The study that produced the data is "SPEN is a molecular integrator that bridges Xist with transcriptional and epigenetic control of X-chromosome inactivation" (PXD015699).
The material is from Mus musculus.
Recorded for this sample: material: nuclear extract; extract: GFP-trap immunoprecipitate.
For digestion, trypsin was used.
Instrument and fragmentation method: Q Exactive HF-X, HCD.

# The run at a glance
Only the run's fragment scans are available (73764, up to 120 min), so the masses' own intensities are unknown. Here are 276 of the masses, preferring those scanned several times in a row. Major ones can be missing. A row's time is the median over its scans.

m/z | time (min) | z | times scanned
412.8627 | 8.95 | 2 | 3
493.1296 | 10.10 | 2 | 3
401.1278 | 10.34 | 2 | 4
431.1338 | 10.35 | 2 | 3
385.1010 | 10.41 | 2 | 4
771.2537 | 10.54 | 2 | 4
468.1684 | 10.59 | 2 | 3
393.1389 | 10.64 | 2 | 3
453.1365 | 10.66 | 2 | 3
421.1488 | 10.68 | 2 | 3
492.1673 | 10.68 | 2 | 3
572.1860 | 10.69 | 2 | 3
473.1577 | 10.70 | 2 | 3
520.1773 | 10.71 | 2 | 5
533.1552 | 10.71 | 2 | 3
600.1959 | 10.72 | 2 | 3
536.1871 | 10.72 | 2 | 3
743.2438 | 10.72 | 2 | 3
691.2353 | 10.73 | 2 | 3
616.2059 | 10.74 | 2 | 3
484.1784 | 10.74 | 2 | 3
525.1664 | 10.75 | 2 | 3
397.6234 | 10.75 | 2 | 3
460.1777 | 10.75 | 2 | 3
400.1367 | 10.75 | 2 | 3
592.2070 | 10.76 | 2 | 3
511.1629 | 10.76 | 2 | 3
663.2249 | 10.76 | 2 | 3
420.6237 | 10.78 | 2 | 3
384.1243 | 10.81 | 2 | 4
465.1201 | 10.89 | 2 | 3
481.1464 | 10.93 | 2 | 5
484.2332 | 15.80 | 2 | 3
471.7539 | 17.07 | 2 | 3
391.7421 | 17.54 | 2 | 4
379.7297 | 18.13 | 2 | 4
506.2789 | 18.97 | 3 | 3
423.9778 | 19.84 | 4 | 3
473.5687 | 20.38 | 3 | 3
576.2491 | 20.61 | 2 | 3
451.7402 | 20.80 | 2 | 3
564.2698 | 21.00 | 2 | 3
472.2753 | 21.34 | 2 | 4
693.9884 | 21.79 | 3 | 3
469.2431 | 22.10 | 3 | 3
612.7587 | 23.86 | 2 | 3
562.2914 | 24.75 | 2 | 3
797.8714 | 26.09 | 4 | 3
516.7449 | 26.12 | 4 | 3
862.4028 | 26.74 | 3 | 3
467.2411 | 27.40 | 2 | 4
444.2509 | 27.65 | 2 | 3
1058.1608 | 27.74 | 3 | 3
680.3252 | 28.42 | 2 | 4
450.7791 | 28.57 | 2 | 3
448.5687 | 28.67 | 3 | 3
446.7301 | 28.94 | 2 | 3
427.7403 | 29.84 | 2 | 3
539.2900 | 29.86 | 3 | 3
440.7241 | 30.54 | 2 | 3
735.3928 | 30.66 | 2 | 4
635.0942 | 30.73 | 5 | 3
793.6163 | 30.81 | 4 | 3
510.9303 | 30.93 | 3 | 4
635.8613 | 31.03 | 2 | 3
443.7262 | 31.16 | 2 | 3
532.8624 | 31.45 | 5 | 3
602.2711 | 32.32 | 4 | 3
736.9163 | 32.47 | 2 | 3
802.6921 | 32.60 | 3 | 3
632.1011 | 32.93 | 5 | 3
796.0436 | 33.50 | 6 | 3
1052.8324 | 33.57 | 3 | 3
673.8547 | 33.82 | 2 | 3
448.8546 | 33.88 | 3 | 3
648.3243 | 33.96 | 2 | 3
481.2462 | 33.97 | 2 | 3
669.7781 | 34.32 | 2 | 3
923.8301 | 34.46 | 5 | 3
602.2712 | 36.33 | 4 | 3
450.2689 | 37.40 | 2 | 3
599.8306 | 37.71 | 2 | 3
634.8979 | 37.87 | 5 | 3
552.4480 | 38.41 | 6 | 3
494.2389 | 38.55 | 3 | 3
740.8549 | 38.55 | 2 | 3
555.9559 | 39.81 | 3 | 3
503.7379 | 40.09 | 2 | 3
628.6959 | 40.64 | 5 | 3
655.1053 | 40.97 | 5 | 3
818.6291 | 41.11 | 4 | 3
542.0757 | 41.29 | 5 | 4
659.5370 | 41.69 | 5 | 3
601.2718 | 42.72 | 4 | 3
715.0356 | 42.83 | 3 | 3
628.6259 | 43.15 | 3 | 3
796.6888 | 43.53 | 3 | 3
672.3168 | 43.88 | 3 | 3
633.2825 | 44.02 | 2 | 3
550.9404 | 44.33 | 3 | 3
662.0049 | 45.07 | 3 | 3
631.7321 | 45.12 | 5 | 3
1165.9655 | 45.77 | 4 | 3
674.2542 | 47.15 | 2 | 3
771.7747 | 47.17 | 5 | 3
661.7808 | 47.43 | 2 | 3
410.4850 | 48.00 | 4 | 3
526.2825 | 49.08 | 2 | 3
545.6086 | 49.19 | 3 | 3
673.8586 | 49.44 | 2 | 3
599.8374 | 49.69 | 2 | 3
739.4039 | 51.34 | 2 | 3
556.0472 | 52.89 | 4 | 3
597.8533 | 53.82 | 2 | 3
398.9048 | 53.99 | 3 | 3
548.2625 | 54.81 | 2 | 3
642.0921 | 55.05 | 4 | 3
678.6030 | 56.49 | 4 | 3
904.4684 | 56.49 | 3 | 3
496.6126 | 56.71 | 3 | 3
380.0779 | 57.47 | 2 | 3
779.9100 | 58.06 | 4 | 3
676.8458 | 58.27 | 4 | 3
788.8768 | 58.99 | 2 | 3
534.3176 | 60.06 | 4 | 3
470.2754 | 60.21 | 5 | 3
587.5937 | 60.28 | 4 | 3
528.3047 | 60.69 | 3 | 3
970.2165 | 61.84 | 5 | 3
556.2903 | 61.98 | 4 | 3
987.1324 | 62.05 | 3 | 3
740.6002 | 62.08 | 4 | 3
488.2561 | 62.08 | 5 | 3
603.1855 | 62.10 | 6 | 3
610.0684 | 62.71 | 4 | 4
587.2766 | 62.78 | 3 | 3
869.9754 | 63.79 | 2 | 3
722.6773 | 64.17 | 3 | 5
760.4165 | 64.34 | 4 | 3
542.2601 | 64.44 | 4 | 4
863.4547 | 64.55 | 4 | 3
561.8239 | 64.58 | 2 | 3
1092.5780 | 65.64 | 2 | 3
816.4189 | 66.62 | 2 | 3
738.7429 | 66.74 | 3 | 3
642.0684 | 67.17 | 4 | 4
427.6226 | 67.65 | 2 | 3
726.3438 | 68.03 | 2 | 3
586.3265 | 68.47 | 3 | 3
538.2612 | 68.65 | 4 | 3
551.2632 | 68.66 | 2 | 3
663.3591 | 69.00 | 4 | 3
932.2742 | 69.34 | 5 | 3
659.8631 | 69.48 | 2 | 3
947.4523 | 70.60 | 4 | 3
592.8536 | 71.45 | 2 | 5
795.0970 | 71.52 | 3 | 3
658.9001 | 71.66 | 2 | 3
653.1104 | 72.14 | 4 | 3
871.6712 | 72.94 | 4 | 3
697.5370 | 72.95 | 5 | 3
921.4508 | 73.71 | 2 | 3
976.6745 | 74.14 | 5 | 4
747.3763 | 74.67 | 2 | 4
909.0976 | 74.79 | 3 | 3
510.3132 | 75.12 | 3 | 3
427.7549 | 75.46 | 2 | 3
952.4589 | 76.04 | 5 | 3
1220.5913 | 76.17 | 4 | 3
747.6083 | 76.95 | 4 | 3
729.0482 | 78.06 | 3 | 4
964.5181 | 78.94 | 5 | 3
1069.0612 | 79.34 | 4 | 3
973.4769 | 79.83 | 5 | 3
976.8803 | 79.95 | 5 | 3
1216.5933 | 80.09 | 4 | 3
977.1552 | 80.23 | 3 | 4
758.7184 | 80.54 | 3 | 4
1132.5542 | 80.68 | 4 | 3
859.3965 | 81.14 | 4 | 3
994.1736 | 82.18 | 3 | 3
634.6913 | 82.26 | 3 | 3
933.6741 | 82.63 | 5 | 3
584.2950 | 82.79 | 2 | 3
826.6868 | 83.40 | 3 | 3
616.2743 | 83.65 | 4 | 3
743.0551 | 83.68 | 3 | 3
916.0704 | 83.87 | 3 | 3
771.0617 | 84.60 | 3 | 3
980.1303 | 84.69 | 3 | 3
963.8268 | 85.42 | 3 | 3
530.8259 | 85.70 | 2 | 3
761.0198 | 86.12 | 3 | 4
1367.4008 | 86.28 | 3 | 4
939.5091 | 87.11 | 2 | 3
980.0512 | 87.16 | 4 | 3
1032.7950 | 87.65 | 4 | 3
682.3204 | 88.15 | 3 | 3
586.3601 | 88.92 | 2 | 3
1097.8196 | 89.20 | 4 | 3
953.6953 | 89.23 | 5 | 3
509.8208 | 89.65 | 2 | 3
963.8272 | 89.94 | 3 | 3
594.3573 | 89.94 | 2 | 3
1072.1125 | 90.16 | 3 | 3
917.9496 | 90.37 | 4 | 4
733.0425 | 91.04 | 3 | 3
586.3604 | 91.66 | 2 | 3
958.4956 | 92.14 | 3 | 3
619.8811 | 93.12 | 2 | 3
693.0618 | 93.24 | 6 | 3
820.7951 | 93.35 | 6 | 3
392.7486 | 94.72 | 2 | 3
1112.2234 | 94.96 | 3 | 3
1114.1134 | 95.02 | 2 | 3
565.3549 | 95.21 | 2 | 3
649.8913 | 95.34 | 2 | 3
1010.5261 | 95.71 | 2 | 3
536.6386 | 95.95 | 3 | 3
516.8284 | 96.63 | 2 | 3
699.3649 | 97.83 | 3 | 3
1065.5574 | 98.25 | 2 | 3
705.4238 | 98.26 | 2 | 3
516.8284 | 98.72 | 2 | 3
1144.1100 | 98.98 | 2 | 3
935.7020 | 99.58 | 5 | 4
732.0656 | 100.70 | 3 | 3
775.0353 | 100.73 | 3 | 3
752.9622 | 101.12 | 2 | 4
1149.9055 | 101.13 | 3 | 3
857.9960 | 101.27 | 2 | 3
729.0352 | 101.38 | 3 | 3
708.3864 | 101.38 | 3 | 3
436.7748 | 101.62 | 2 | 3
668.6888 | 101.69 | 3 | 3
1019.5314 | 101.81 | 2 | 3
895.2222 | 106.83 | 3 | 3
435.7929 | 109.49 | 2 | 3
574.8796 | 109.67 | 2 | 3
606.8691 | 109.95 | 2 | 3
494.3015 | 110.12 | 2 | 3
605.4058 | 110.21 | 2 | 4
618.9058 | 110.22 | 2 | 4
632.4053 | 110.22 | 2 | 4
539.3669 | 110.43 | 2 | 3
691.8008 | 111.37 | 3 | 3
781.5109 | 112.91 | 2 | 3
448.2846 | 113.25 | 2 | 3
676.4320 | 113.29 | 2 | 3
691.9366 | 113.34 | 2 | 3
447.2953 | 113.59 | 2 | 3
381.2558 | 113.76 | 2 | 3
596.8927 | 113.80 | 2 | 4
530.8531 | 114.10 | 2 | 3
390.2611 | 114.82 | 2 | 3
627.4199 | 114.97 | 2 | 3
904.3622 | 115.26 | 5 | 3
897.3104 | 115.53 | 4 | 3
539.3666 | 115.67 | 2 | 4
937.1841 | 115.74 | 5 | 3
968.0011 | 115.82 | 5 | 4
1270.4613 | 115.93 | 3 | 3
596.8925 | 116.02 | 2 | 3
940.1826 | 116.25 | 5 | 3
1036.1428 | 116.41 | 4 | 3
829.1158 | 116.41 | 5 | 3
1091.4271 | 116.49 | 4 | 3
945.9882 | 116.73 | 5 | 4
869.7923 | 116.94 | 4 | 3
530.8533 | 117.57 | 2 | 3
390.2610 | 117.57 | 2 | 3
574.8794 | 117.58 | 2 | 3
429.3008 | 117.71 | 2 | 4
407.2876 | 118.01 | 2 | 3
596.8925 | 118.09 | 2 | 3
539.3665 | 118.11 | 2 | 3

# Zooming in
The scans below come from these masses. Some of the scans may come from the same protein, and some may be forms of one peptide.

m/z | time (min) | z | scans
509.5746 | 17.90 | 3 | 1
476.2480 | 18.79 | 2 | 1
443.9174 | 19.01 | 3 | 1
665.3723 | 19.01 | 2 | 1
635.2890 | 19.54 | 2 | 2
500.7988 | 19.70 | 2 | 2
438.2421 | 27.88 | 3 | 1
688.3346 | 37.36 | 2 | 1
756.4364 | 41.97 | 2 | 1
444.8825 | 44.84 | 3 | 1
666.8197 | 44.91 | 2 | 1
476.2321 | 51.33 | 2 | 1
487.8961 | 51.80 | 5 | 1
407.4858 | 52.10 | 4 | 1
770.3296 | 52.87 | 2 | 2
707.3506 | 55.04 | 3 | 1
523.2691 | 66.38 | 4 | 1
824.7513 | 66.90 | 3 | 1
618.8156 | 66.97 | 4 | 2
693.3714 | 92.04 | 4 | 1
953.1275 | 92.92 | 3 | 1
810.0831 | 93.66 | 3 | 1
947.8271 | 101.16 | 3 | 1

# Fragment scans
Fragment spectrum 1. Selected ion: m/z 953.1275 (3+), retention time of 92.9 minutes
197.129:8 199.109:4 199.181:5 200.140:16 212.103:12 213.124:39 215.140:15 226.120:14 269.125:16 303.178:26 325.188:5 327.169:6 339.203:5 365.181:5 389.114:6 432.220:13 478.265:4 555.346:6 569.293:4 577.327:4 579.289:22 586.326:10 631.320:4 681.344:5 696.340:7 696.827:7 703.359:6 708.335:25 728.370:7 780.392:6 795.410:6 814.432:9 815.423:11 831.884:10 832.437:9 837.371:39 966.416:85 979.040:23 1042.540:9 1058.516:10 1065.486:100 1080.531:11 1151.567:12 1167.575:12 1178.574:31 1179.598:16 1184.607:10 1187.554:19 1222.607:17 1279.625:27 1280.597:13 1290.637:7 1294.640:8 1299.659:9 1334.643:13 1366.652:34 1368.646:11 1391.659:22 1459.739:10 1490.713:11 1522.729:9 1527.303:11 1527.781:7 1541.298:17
Call: AKLLEEMDQEFGVSTLVEEEFEQR with an M+1 precursor
Reliability: 0.99
From: U4/U6.U5 tri-snRNP-associated protein 1 (Sart1, Q9Z315)
Interpreted peaks:
- 303.178: y2
- 432.220: y3
- 579.289: y4
- 708.335: y5
- 837.371: y6
- 966.416: y7
- 1065.486: y8
- 1178.574: y9
- 1279.625: y10
- 1366.652: y11
- 1522.729: y13
- 200.140: b2
- 555.346: b5
- 815.423: b7
- 1058.516: b9
- 1187.554: b10
- 1334.643: b11
- 1391.659: b12
- 696.340: b12 2+
- 1490.713: b13
- 197.129: int TL-H2O
- 215.140: int TL

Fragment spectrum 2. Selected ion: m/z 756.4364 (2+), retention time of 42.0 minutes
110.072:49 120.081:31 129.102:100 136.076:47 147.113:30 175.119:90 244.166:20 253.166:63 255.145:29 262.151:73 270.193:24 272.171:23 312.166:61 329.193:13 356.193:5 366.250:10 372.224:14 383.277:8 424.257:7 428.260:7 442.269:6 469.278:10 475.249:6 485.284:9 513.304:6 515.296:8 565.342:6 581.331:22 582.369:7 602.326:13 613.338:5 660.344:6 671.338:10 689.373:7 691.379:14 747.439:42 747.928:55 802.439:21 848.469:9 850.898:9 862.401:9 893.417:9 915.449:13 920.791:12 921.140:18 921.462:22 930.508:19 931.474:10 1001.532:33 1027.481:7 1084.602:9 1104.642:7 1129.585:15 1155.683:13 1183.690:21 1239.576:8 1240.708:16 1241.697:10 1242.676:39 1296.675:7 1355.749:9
Call: LRLQAQSLSSVGPR
Reliability: 0.99
From: U4/U6.U5 tri-snRNP-associated protein 1 (Sart1, Q9Z315)
Interpreted peaks:
- 175.119: y1
- 272.171: y2
- 329.193: y3
- 428.260: y4
- 515.296: y5
- 602.326: y6
- 802.439: y8
- 930.508: y9
- 1001.532: y10
- 1129.585: y11
- 1242.676: y12
- 270.193: b2
- 383.277: b3
- 582.369: b5
- 1084.602: b10
- 1183.690: b11
- 1240.708: b12
- 255.145: y2-NH3
- 312.166: y3-NH3
- 613.338: y12-NH3 2+
- 691.379: y13-NH3 2+
- 253.166: b2-NH3
- 366.250: b3-NH3
- 565.342: b5-NH3
- 1155.683: a11
- 747.439: parent-H2O 2+
- 747.928: parent-NH3 2+

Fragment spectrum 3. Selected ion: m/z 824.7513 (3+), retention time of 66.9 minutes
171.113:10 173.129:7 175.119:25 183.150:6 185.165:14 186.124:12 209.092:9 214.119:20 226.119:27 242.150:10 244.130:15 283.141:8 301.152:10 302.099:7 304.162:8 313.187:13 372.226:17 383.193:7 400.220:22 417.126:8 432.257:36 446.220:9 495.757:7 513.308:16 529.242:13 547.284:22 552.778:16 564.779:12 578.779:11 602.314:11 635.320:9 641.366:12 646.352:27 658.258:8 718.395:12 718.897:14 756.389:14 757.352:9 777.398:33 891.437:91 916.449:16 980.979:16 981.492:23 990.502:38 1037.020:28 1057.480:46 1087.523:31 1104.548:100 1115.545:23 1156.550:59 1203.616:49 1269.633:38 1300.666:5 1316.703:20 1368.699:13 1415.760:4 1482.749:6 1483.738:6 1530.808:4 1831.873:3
Call: DKGVLQDGEDVLVNVNMVDKER
Reliability: 0.99
From: U4/U6.U5 tri-snRNP-associated protein 1 (Sart1, Q9Z315)
Interpreted peaks:
- 175.119: y1
- 304.162: y2
- 432.257: y3
- 547.284: y4
- 646.352: y5
- 777.398: y6
- 891.437: y7
- 446.220: y7 2+
- 990.502: y8
- 495.757: y8 2+
- 1104.548: y9
- 552.778: y9 2+
- 1203.616: y10
- 602.314: y10 2+
- 1316.703: y11
- 1415.760: y12
- 1530.808: y13
- 1831.873: y16
- 916.449: y16 2+
- 1037.020: y18 2+
- 244.130: b2
- 301.152: b3
- 400.220: b4
- 513.308: b5
- 641.366: b6
- 756.389: b7
- 1057.480: b10
- 529.242: b10 2+
- 1156.550: b11
- 578.779: b11 2+
- 1269.633: b12
- 635.320: b12 2+
- 1368.699: b13
- 1482.749: b14
- 1087.523: y9-NH3
- 226.119: b2-H2O
- 283.141: b3-H2O
- 383.193: b4-NH3
- 372.226: a4
- 186.124: int KG
- 214.119: int VN
- 242.150: int LQ
- 302.099: int DGE
- 313.187: int VNV
- 417.126: int DGED

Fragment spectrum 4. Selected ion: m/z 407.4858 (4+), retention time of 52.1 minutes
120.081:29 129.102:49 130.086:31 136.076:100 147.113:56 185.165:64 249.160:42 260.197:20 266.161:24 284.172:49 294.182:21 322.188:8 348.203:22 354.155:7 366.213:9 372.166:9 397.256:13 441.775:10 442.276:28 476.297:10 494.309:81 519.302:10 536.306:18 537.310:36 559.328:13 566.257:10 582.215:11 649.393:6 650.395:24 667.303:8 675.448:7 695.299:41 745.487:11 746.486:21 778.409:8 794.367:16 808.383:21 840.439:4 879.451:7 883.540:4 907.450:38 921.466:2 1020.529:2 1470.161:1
Call: LVIAHEDELIPLHK
Reliability: 0.99
From: Chromodomain-helicase-DNA-binding protein 1 (Chd1, P40201)
Interpreted peaks:
- 147.113: y1
- 284.172: y2
- 397.256: y3
- 494.309: y4
- 322.188: y8 3+
- 778.409: b7
- 907.450: b8
- 1020.529: b9
- 129.102: y1-H2O
- 130.086: y1-NH3
- 266.161: y2-H2O
- 476.297: y4-H2O
- 185.165: a2
- 879.451: a8
- 348.203: int PLH

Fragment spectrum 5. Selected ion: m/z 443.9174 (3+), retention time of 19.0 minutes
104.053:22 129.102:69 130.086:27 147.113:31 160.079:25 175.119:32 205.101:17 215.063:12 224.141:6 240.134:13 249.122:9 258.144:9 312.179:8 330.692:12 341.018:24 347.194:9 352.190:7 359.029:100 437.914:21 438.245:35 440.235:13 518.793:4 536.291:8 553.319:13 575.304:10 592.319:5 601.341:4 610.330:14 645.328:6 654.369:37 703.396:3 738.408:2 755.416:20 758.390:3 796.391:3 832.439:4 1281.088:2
Call: QLQKEKDLAEK
Reliability: 0.99
From: U4/U6.U5 tri-snRNP-associated protein 1 (Sart1, Q9Z315)
Interpreted peaks:
- 147.113: y1
- 347.194: y3
- 575.304: y5
- 703.396: y6
- 832.439: y7
- 601.341: y10 2+
- 592.319: b10 2+
- 129.102: y1-H2O
- 130.086: y1-NH3
- 258.144: y2-H2O
- 536.291: y9-NH3 2+
- 224.141: b2-H2O
- 738.408: b6-NH3
- 518.793: b9-H2O 2+
- 437.914: parent-H2O 3+
- 438.245: parent-NH3 3+

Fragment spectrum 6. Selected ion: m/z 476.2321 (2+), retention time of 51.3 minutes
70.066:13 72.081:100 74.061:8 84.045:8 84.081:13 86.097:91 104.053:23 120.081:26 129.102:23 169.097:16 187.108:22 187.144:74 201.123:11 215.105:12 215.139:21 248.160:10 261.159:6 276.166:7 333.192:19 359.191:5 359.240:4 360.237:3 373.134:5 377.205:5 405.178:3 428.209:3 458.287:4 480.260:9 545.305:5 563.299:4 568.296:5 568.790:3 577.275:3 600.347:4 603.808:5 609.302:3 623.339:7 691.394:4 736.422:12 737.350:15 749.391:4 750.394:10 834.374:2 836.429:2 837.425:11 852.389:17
Call: VDGAEFWK
Reliability: 0.99
From: Chromodomain-helicase-DNA-binding protein 1 (Chd1, P40201)
Interpreted peaks:
- 333.192: y2
- 480.260: y3
- 609.302: y4
- 852.389: y7
- 215.105: b2
- 129.102: y1-H2O
- 834.374: y7-H2O
- 187.108: a2
- 373.134: int DGAE
- 405.178: int GAEF
- 72.081: immonium V
- 84.045: immonium E-H2O
- 84.081: immonium K-NH3
- 120.081: immonium F

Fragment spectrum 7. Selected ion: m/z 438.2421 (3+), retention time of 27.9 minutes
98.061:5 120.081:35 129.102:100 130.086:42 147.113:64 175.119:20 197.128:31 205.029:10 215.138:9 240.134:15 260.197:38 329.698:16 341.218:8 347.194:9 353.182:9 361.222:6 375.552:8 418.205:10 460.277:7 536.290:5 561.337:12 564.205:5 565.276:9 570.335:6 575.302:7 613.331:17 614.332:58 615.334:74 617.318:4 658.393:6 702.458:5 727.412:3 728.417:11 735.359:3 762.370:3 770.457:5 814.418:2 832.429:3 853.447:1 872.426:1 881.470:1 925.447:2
Against scan 5, this peptide measures about 17.03 Da lighter. The peaks in common include that scan's y1, y3, y5 and y7.
Call: [-17.0265]-QLQKEKDLAEK
Reliability: 0.99
From: U4/U6.U5 tri-snRNP-associated protein 1 (Sart1, Q9Z315)
Interpreted peaks:
- 147.113: y1
- 347.194: y3
- 460.277: y4
- 575.302: y5
- 832.429: y7
- 353.182: b3
- 853.447: b7
- 129.102: y1-H2O
- 130.086: y1-NH3
- 814.418: y7-H2O
- 536.290: y9-NH3 2+
- 197.128: a2

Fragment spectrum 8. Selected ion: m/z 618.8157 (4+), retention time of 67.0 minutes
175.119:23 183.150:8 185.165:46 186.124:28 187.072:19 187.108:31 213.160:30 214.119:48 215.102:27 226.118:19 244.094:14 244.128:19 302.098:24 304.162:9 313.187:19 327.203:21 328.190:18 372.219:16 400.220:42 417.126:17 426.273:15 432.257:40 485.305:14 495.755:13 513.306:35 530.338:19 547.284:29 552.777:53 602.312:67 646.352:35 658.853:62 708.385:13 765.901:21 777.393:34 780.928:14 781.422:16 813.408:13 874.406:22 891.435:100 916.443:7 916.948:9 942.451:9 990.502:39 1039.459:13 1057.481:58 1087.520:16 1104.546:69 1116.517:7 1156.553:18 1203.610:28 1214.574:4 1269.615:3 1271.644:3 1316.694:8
Same neutral mass as scan 3, at another charge and at about the same time. Shared peaks include scan 3's y8, y8 2+, y9, y9 2+, y10, y10 2+, y11 and y16 2+.
Call: DKGVLQDGEDVLVNVNMVDKER
Reliability: 0.99
From: U4/U6.U5 tri-snRNP-associated protein 1 (Sart1, Q9Z315)
Interpreted peaks:
- 175.119: y1
- 304.162: y2
- 432.257: y3
- 547.284: y4
- 646.352: y5
- 777.393: y6
- 891.435: y7
- 990.502: y8
- 495.755: y8 2+
- 1104.546: y9
- 552.777: y9 2+
- 1203.610: y10
- 602.312: y10 2+
- 1316.694: y11
- 658.853: y11 2+
- 708.385: y12 2+
- 765.901: y13 2+
- 916.443: y16 2+
- 244.128: b2
- 400.220: b4
- 513.306: b5
- 813.408: b8
- 942.451: b9
- 1057.481: b10
- 1156.553: b11
- 874.406: y7-NH3
- 1087.520: y9-NH3
- 226.118: b2-H2O
- 485.305: a5
- 185.165: int VL-CO
- 186.124: int KG
- 187.072: int GE
- 187.108: int DV-CO
- 213.160: int VL
- 214.119: int VN
- 215.102: int DV
- 244.094: int QD
- 302.098: int DGE
- 313.187: int VNV
- 327.203: int LVN
- 417.126: int DGED
- 426.273: int VLVN
- 916.948: y16 2+ isotope

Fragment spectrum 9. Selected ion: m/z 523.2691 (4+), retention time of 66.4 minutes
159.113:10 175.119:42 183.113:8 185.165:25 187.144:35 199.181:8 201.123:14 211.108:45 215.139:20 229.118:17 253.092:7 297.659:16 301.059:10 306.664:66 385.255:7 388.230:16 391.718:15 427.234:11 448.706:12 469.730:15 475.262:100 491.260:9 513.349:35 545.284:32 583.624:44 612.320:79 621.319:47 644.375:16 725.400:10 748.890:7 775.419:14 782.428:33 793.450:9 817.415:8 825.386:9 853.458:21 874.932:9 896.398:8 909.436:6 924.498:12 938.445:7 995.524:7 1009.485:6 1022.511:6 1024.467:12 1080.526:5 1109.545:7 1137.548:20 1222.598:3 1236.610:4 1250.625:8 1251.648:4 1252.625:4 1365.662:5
Call: [+42.0106]-SVIDHVRDMAAAGLHSNVR
Reliability: 0.99
From: Anaphase-promoting complex subunit 7 (Anapc7, Q9WVM3)
Interpreted peaks:
- 175.119: y1
- 388.230: y3
- 475.262: y4
- 612.320: y5
- 306.664: y5 2+
- 725.400: y6
- 782.428: y7
- 391.718: y7 2+
- 853.458: y8
- 427.234: y8 2+
- 924.498: y9
- 748.890: y14 2+
- 817.415: y15 2+
- 545.284: y15 3+
- 874.932: y16 2+
- 583.624: y16 3+
- 621.319: y17 3+
- 229.118: b2
- 1365.662: b13
- 297.659: y5-H2O 2+
- 1109.545: y11-NH3
- 211.108: b2-H2O
- 201.123: a2
- 253.092: int DH

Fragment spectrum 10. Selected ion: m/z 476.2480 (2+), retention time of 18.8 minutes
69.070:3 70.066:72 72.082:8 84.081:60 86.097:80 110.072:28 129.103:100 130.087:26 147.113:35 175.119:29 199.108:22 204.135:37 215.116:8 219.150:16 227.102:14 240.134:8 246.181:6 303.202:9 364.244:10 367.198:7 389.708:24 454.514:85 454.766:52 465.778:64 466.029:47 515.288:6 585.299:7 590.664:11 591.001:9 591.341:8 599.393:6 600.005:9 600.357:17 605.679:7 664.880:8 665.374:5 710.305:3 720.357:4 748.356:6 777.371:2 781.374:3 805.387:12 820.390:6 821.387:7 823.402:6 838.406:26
Call: IGEREYGK
Reliability: 0.99
From: Polynucleotide 5'-hydroxyl-kinase NOL9 (Nol9, Q3TZX8)
Interpreted peaks:
- 147.113: y1
- 204.135: y2
- 367.198: y3
- 838.406: y7
- 585.299: b5
- 748.356: b6
- 805.387: b7
- 129.103: y1-H2O
- 130.087: y1-NH3
- 820.390: y7-H2O
- 821.387: y7-NH3
- 84.081: immonium K-NH3
- 86.097: immonium L/I

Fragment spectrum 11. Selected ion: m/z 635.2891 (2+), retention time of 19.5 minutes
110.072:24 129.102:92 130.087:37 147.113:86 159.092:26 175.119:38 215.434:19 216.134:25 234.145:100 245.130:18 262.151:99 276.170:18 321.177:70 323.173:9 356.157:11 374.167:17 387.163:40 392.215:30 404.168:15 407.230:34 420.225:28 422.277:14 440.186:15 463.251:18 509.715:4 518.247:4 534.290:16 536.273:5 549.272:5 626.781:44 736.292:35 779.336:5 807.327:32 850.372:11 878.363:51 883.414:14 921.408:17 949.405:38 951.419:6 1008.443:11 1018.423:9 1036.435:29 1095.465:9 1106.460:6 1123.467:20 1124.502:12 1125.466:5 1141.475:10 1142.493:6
Call: RDDGYEAAASSK
Reliability: 0.99
From: U4/U6.U5 tri-snRNP-associated protein 1 (Sart1, Q9Z315)
Interpreted peaks:
- 147.113: y1
- 234.145: y2
- 321.177: y3
- 392.215: y4
- 463.251: y5
- 534.290: y6
- 883.414: y9
- 387.163: b3
- 736.292: b6
- 807.327: b7
- 404.168: b7 2+
- 878.363: b8
- 949.405: b9
- 1036.435: b10
- 1123.467: b11
- 129.102: y1-H2O
- 130.087: y1-NH3
- 216.134: y2-H2O
- 1095.465: y11-H2O
- 1018.423: b10-H2O
- 509.715: b10-H2O 2+
- 779.336: a7
- 850.372: a8
- 921.408: a9
- 1008.443: a10
- 626.781: parent-NH3 2+

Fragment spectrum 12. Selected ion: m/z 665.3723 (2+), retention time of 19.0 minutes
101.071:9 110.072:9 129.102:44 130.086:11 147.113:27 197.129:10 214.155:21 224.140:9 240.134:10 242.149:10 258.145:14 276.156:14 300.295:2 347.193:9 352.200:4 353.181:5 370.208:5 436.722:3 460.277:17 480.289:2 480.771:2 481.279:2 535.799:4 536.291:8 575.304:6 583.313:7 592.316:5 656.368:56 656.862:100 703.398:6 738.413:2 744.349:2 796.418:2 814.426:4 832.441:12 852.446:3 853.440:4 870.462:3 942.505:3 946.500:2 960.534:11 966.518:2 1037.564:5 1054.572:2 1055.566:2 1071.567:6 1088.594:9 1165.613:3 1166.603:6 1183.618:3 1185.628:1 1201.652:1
The same neutral mass as scan 5, at another charge and at about the same time. Recurring here: that scan's b10 2+, y1, y3, y5, y6 and y7.
Call: QLQKEKDLAEK
Reliability: 0.99
From: U4/U6.U5 tri-snRNP-associated protein 1 (Sart1, Q9Z315)
Interpreted peaks:
- 147.113: y1
- 276.156: y2
- 347.193: y3
- 460.277: y4
- 575.304: y5
- 703.398: y6
- 352.200: y6 2+
- 832.441: y7
- 960.534: y8
- 480.771: y8 2+
- 1088.594: y9
- 242.149: b2
- 370.208: b3
- 870.462: b7
- 1183.618: b10
- 592.316: b10 2+
- 129.102: y1-H2O
- 130.086: y1-NH3
- 258.145: y2-H2O
- 814.426: y7-H2O
- 1071.567: y9-NH3
- 535.799: y9-H2O 2+
- 536.291: y9-NH3 2+
- 224.140: b2-H2O
- 353.181: b3-NH3
- 480.289: b4-H2O
- 481.279: b4-NH3
- 738.413: b6-NH3
- 852.446: b7-H2O
- 853.440: b7-NH3
- 966.518: b8-NH3
- 1037.564: b9-NH3
- 1165.613: b10-H2O
- 1166.603: b10-NH3
- 583.313: b10-H2O 2+
- 101.071: a1
- 214.155: a2
- 656.368: parent-H2O 2+
- 656.862: parent-NH3 2+

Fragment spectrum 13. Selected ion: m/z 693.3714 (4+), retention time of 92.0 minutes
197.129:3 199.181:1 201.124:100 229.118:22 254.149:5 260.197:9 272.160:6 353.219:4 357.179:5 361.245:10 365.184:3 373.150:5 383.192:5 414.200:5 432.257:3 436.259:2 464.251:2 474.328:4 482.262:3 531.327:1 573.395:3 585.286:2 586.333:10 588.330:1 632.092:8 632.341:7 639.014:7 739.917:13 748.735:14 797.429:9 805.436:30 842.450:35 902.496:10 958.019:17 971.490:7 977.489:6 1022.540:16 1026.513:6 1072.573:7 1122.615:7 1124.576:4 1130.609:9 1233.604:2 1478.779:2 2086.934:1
Call: DLQGLTVEHAIDSFREGETVVLTLK
Reliability: 0.99
From: U4/U6.U5 tri-snRNP-associated protein 1 (Sart1, Q9Z315)
Interpreted peaks:
- 260.197: y2
- 361.245: y3
- 474.328: y4
- 573.395: y5
- 739.917: y13 2+
- 797.429: y14 2+
- 958.019: y17 2+
- 639.014: y17 3+
- 1022.540: y18 2+
- 748.735: y20 3+
- 805.436: y22 3+
- 229.118: b2
- 357.179: b3
- 414.200: b4
- 201.124: a2
- 254.149: int GLT-H2O
- 272.160: int GLT
Further peaks fit a co-eluting peptide: AWDIEELVSLGR (2+), giving b3 373.150, y4 432.257, y5 531.327, y8 902.496, y10 1130.609

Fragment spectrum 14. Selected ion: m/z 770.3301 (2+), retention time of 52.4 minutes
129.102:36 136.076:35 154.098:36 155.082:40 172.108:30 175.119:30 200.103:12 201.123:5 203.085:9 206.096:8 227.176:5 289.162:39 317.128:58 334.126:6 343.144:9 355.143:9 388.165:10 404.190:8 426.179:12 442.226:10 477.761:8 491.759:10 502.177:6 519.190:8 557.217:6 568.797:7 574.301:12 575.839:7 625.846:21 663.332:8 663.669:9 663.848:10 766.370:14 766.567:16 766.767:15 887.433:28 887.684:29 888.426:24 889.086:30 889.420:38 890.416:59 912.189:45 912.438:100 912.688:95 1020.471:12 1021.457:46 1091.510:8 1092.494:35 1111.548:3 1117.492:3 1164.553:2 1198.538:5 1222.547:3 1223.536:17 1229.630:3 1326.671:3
Call: no reliable match

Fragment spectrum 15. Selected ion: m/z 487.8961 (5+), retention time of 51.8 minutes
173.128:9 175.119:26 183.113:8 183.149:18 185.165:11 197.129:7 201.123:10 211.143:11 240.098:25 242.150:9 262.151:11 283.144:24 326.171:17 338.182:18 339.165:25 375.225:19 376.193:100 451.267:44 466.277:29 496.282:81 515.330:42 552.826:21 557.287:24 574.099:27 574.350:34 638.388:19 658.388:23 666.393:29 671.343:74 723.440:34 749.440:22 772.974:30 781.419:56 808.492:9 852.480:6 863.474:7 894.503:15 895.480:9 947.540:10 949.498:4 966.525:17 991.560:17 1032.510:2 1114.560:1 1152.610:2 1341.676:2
Call: unknown
Part of the spectrum fits: QQVLPLDSIYRK (3+), giving y3 466.277, y5 666.393, y6 781.419, y7 894.503, y8 991.560

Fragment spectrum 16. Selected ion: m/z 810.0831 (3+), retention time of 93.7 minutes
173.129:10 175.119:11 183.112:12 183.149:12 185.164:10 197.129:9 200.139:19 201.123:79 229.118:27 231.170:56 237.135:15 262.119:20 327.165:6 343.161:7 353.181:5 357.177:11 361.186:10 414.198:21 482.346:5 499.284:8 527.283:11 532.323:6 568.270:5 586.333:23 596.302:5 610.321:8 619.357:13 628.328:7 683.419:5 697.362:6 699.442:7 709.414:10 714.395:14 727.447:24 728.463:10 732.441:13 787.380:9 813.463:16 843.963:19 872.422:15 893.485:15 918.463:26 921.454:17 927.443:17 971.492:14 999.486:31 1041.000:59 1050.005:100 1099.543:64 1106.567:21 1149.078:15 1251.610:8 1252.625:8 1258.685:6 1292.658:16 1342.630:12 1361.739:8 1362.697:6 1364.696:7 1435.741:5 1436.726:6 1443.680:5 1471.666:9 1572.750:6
Relative to scan 13, this peptide measures about 342.23 Da lighter. The peaks in common include scan 13's b2, b3 and b4. Moved by the same mass: that scan's y5 to 231.170 (y2 here).
Call: DLQGLTVEHAIDSFREGETVVL
Reliability: 0.99
From: U4/U6.U5 tri-snRNP-associated protein 1 (Sart1, Q9Z315)
Interpreted peaks:
- 231.170: y2
- 1251.610: y11
- 1364.696: y12
- 1435.741: y13
- 229.118: b2
- 357.177: b3
- 414.198: b4
- 527.283: b5
- 628.328: b6
- 1292.658: b12
- 999.486: b18 2+
- 1050.005: b19 2+
- 1099.543: b20 2+
- 1149.078: b21 2+
- 610.321: b6-H2O
- 1041.000: b19-H2O 2+
- 201.123: a2
- 499.284: a5

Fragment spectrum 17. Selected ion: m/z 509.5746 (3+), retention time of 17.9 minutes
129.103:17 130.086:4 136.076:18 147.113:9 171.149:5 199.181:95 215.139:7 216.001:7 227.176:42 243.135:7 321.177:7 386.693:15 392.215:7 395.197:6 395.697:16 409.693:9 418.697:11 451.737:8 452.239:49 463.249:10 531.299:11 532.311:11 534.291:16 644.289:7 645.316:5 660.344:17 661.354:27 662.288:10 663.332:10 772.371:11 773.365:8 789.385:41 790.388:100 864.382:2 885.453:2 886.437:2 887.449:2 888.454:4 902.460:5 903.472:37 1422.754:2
Relative to scan 11, this peptide measures about 257.14 Da heavier. Recurring here: scan 11's y1, y3, y4, y5 and y6.
Call: EKRDDGYEAAASSK
Reliability: 0.90
From: U4/U6.U5 tri-snRNP-associated protein 1 (Sart1, Q9Z315)
Interpreted peaks:
- 147.113: y1
- 321.177: y3
- 392.215: y4
- 463.249: y5
- 534.291: y6
- 663.332: y7
- 864.382: b7
- 129.103: y1-H2O
- 130.086: y1-NH3
- 645.316: y7-H2O
- 136.076: immonium Y

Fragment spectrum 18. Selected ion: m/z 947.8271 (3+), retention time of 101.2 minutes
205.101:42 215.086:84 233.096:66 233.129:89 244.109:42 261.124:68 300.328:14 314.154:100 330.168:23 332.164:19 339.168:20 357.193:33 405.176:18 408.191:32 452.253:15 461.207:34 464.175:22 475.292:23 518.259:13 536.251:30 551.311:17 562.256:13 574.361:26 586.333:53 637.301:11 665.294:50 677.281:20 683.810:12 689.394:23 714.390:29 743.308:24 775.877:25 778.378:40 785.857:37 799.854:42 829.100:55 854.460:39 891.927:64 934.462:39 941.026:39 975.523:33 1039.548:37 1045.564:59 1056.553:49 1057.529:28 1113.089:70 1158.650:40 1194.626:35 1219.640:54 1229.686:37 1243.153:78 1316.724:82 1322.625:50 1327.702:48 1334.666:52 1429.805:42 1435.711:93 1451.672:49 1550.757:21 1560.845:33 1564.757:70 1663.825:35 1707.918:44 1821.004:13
Call: IGWPYFQEIFMLSALNNKDVNTLK
Reliability: 0.99
From: GTPase Era, mitochondrial (Eral1, Q9CZU4)
Interpreted peaks:
- 475.292: y4
- 574.361: y5
- 689.394: y6
- 1045.564: y9
- 1158.650: y10
- 1229.686: y11
- 1316.724: y12
- 1429.805: y13
- 1560.845: y14
- 1707.918: y15
- 854.460: y15 2+
- 1821.004: y16
- 975.523: y17 2+
- 1039.548: y18 2+
- 1113.089: y19 2+
- 1194.626: y20 2+
- 1243.153: y21 2+
- 829.100: y21 3+
- 357.193: b3
- 314.154: int MLS-H2O
- 332.164: int MLS
- 405.176: int FQE
- 408.191: int PYF
- 518.259: int FQEI
- 536.251: int PYFQ
- 665.294: int PYFQE
- 778.378: int PYFQEI

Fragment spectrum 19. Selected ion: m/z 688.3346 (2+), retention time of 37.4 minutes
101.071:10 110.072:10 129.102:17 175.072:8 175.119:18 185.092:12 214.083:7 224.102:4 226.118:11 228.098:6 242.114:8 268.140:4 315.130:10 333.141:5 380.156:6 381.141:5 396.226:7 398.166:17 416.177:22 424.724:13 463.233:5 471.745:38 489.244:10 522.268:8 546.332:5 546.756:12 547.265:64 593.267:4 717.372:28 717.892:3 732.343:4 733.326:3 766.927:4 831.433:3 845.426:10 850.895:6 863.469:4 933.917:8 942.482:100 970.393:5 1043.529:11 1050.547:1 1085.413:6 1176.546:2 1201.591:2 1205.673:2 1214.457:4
Call: SSGTTPQGLPGSMR
Reliability: 0.99
From: G2 and S phase-expressed protein 1 (Gtse1, Q8R080)
Interpreted peaks:
- 175.119: y1
- 547.265: y5
- 717.372: y7
- 845.426: y8
- 942.482: y9
- 471.745: y9 2+
- 1043.529: y10
- 522.268: y10 2+
- 1201.591: y12
- 175.072: b2
- 333.141: b4
- 463.233: y9-NH3 2+
- 214.083: b3-H2O
- 315.130: b4-H2O
- 416.177: b5-H2O
- 224.102: int PGS-H2O
- 226.118: int PQ
- 242.114: int PGS
- 396.226: int PQGL
- 101.071: immonium Q

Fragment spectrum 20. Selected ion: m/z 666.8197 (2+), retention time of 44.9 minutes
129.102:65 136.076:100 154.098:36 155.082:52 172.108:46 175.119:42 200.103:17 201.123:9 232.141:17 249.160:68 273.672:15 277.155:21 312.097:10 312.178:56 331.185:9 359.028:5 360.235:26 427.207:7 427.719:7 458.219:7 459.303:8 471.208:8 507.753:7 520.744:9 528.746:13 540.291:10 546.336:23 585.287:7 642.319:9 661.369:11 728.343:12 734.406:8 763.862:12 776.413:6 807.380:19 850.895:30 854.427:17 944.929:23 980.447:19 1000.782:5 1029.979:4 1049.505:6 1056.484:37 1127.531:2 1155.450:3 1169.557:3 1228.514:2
Call: YLSDWQLDHR
Reliability: 0.99
From: Chromodomain-helicase-DNA-binding protein 1 (Chd1, P40201)
Interpreted peaks:
- 175.119: y1
- 312.178: y2
- 427.207: y3
- 540.291: y4
- 854.427: y6
- 427.719: y6 2+
- 1056.484: y8
- 528.746: y8 2+
- 1169.557: y9
- 585.287: y9 2+
- 277.155: b2
- 249.160: a2
- 201.123: int LS
- 136.076: immonium Y

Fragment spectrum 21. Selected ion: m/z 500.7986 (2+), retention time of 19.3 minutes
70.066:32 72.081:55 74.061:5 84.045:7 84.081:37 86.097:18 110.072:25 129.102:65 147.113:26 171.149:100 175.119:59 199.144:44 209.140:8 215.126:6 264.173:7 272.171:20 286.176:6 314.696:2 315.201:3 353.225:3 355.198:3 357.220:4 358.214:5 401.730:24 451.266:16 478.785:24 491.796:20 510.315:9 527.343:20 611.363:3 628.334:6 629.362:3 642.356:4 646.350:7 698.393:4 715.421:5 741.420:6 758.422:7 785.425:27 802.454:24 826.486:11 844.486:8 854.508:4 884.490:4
Call: VVSSTPVRR
Reliability: 0.99
From: G2 and S phase-expressed protein 1 (Gtse1, Q8R080)
Interpreted peaks:
- 175.119: y1
- 527.343: y4
- 264.173: y4 2+
- 314.696: y5 2+
- 715.421: y6
- 358.214: y6 2+
- 802.454: y7
- 401.730: y7 2+
- 451.266: y8 2+
- 199.144: b2
- 286.176: b3
- 826.486: b8
- 510.315: y4-NH3
- 611.363: y5-NH3
- 698.393: y6-NH3
- 785.425: y7-NH3
- 884.490: y8-NH3
- 355.198: b4-H2O
- 171.149: a2
- 491.796: parent-H2O 2+
- 70.066: immonium P
- 72.081: immonium V
- 74.061: immonium T

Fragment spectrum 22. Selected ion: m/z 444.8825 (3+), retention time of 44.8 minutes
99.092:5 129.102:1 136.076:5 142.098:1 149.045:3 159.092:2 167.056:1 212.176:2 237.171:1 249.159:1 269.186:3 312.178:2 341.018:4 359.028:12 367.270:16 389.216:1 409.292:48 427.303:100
Call: YLSDWQLDHR
Reliability: 0.60
From: Chromodomain-helicase-DNA-binding protein 1 (Chd1, P40201), if the peptide is right
Interpreted peaks:
- 312.178: y2
- 249.159: a2
- 136.076: immonium Y
- 159.092: immonium W

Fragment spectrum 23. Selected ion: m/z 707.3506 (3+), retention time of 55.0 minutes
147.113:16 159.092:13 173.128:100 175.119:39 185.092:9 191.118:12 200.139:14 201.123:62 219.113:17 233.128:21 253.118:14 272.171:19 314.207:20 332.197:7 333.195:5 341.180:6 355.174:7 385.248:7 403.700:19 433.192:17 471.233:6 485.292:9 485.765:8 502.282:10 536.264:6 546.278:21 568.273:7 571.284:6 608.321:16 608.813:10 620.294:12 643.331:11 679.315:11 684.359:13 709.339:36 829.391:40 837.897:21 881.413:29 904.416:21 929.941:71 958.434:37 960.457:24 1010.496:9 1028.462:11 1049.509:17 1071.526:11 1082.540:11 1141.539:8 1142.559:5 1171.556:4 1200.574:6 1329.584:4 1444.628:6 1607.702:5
Call: SILAKYDEELEGERPHSF
Reliability: 0.99
From: U4/U6.U5 tri-snRNP-associated protein 1 (Sart1, Q9Z315)
Interpreted peaks:
- 253.118: y2
- 643.331: y5
- 829.391: y7
- 958.434: y8
- 1071.526: y9
- 536.264: y9 2+
- 1200.574: y10
- 1329.584: y11
- 1444.628: y12
- 1607.702: y13
- 960.457: y16 2+
- 201.123: b2
- 314.207: b3
- 385.248: b4
- 1049.509: b9
- 173.128: a2

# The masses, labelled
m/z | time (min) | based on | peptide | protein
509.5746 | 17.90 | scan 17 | EKRDDGYEAAASSK | Sart1
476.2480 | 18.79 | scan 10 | IGEREYGK | Nol9
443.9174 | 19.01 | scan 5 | QLQKEKDLAEK | Sart1
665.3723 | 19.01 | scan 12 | QLQKEKDLAEK | Sart1
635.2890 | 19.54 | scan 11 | RDDGYEAAASSK | Sart1
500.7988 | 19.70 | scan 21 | VVSSTPVRR | Gtse1
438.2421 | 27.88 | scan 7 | [-17.0265]-QLQKEKDLAEK | Sart1
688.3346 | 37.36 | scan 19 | SSGTTPQGLPGSMR | Gtse1
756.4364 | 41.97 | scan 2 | LRLQAQSLSSVGPR | Sart1
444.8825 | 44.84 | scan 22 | YLSDWQLDHR (uncertain) | Chd1, if the peptide is right
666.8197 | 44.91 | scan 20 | YLSDWQLDHR | Chd1
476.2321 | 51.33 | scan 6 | VDGAEFWK | Chd1
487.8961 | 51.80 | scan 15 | unlabelled | -
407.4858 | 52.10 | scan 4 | LVIAHEDELIPLHK | Chd1
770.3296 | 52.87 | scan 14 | unlabelled | -
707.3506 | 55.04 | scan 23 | SILAKYDEELEGERPHSF | Sart1
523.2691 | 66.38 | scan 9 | [+42.0106]-SVIDHVRDMAAAGLHSNVR | Anapc7
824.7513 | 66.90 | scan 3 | DKGVLQDGEDVLVNVNMVDKER | Sart1
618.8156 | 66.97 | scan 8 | DKGVLQDGEDVLVNVNMVDKER | Sart1
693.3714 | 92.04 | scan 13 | DLQGLTVEHAIDSFREGETVVLTLK | Sart1
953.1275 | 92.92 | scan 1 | AKLLEEMDQEFGVSTLVEEEFEQR with an M+1 precursor | Sart1
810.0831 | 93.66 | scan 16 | DLQGLTVEHAIDSFREGETVVL | Sart1
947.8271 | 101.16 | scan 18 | IGWPYFQEIFMLSALNNKDVNTLK | Eral1

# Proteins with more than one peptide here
- Scans 1, 2, 3, 5, 7, 8, 11, 12, 13, 16, 17 and 23: 9 peptides of U4/U6.U5 tri-snRNP-associated protein 1 (Sart1, Q9Z315). These scans cover residues 96-109, 209-219, 221-244, 253-299, 332-349 and 372-385 of its 806 residues.
- Scans 4, 6 and 20: 3 peptides of Chromodomain-helicase-DNA-binding protein 1 (Chd1, P40201). These scans cover residues 81-88, 1211-1224 and 1661-1670 of its 1711 residues. Scan 22 may belong here too.
- Scans 19 and 21: 2 peptides of G2 and S phase-expressed protein 1 (Gtse1, Q8R080). These scans cover residues 483-505 of its 741 residues.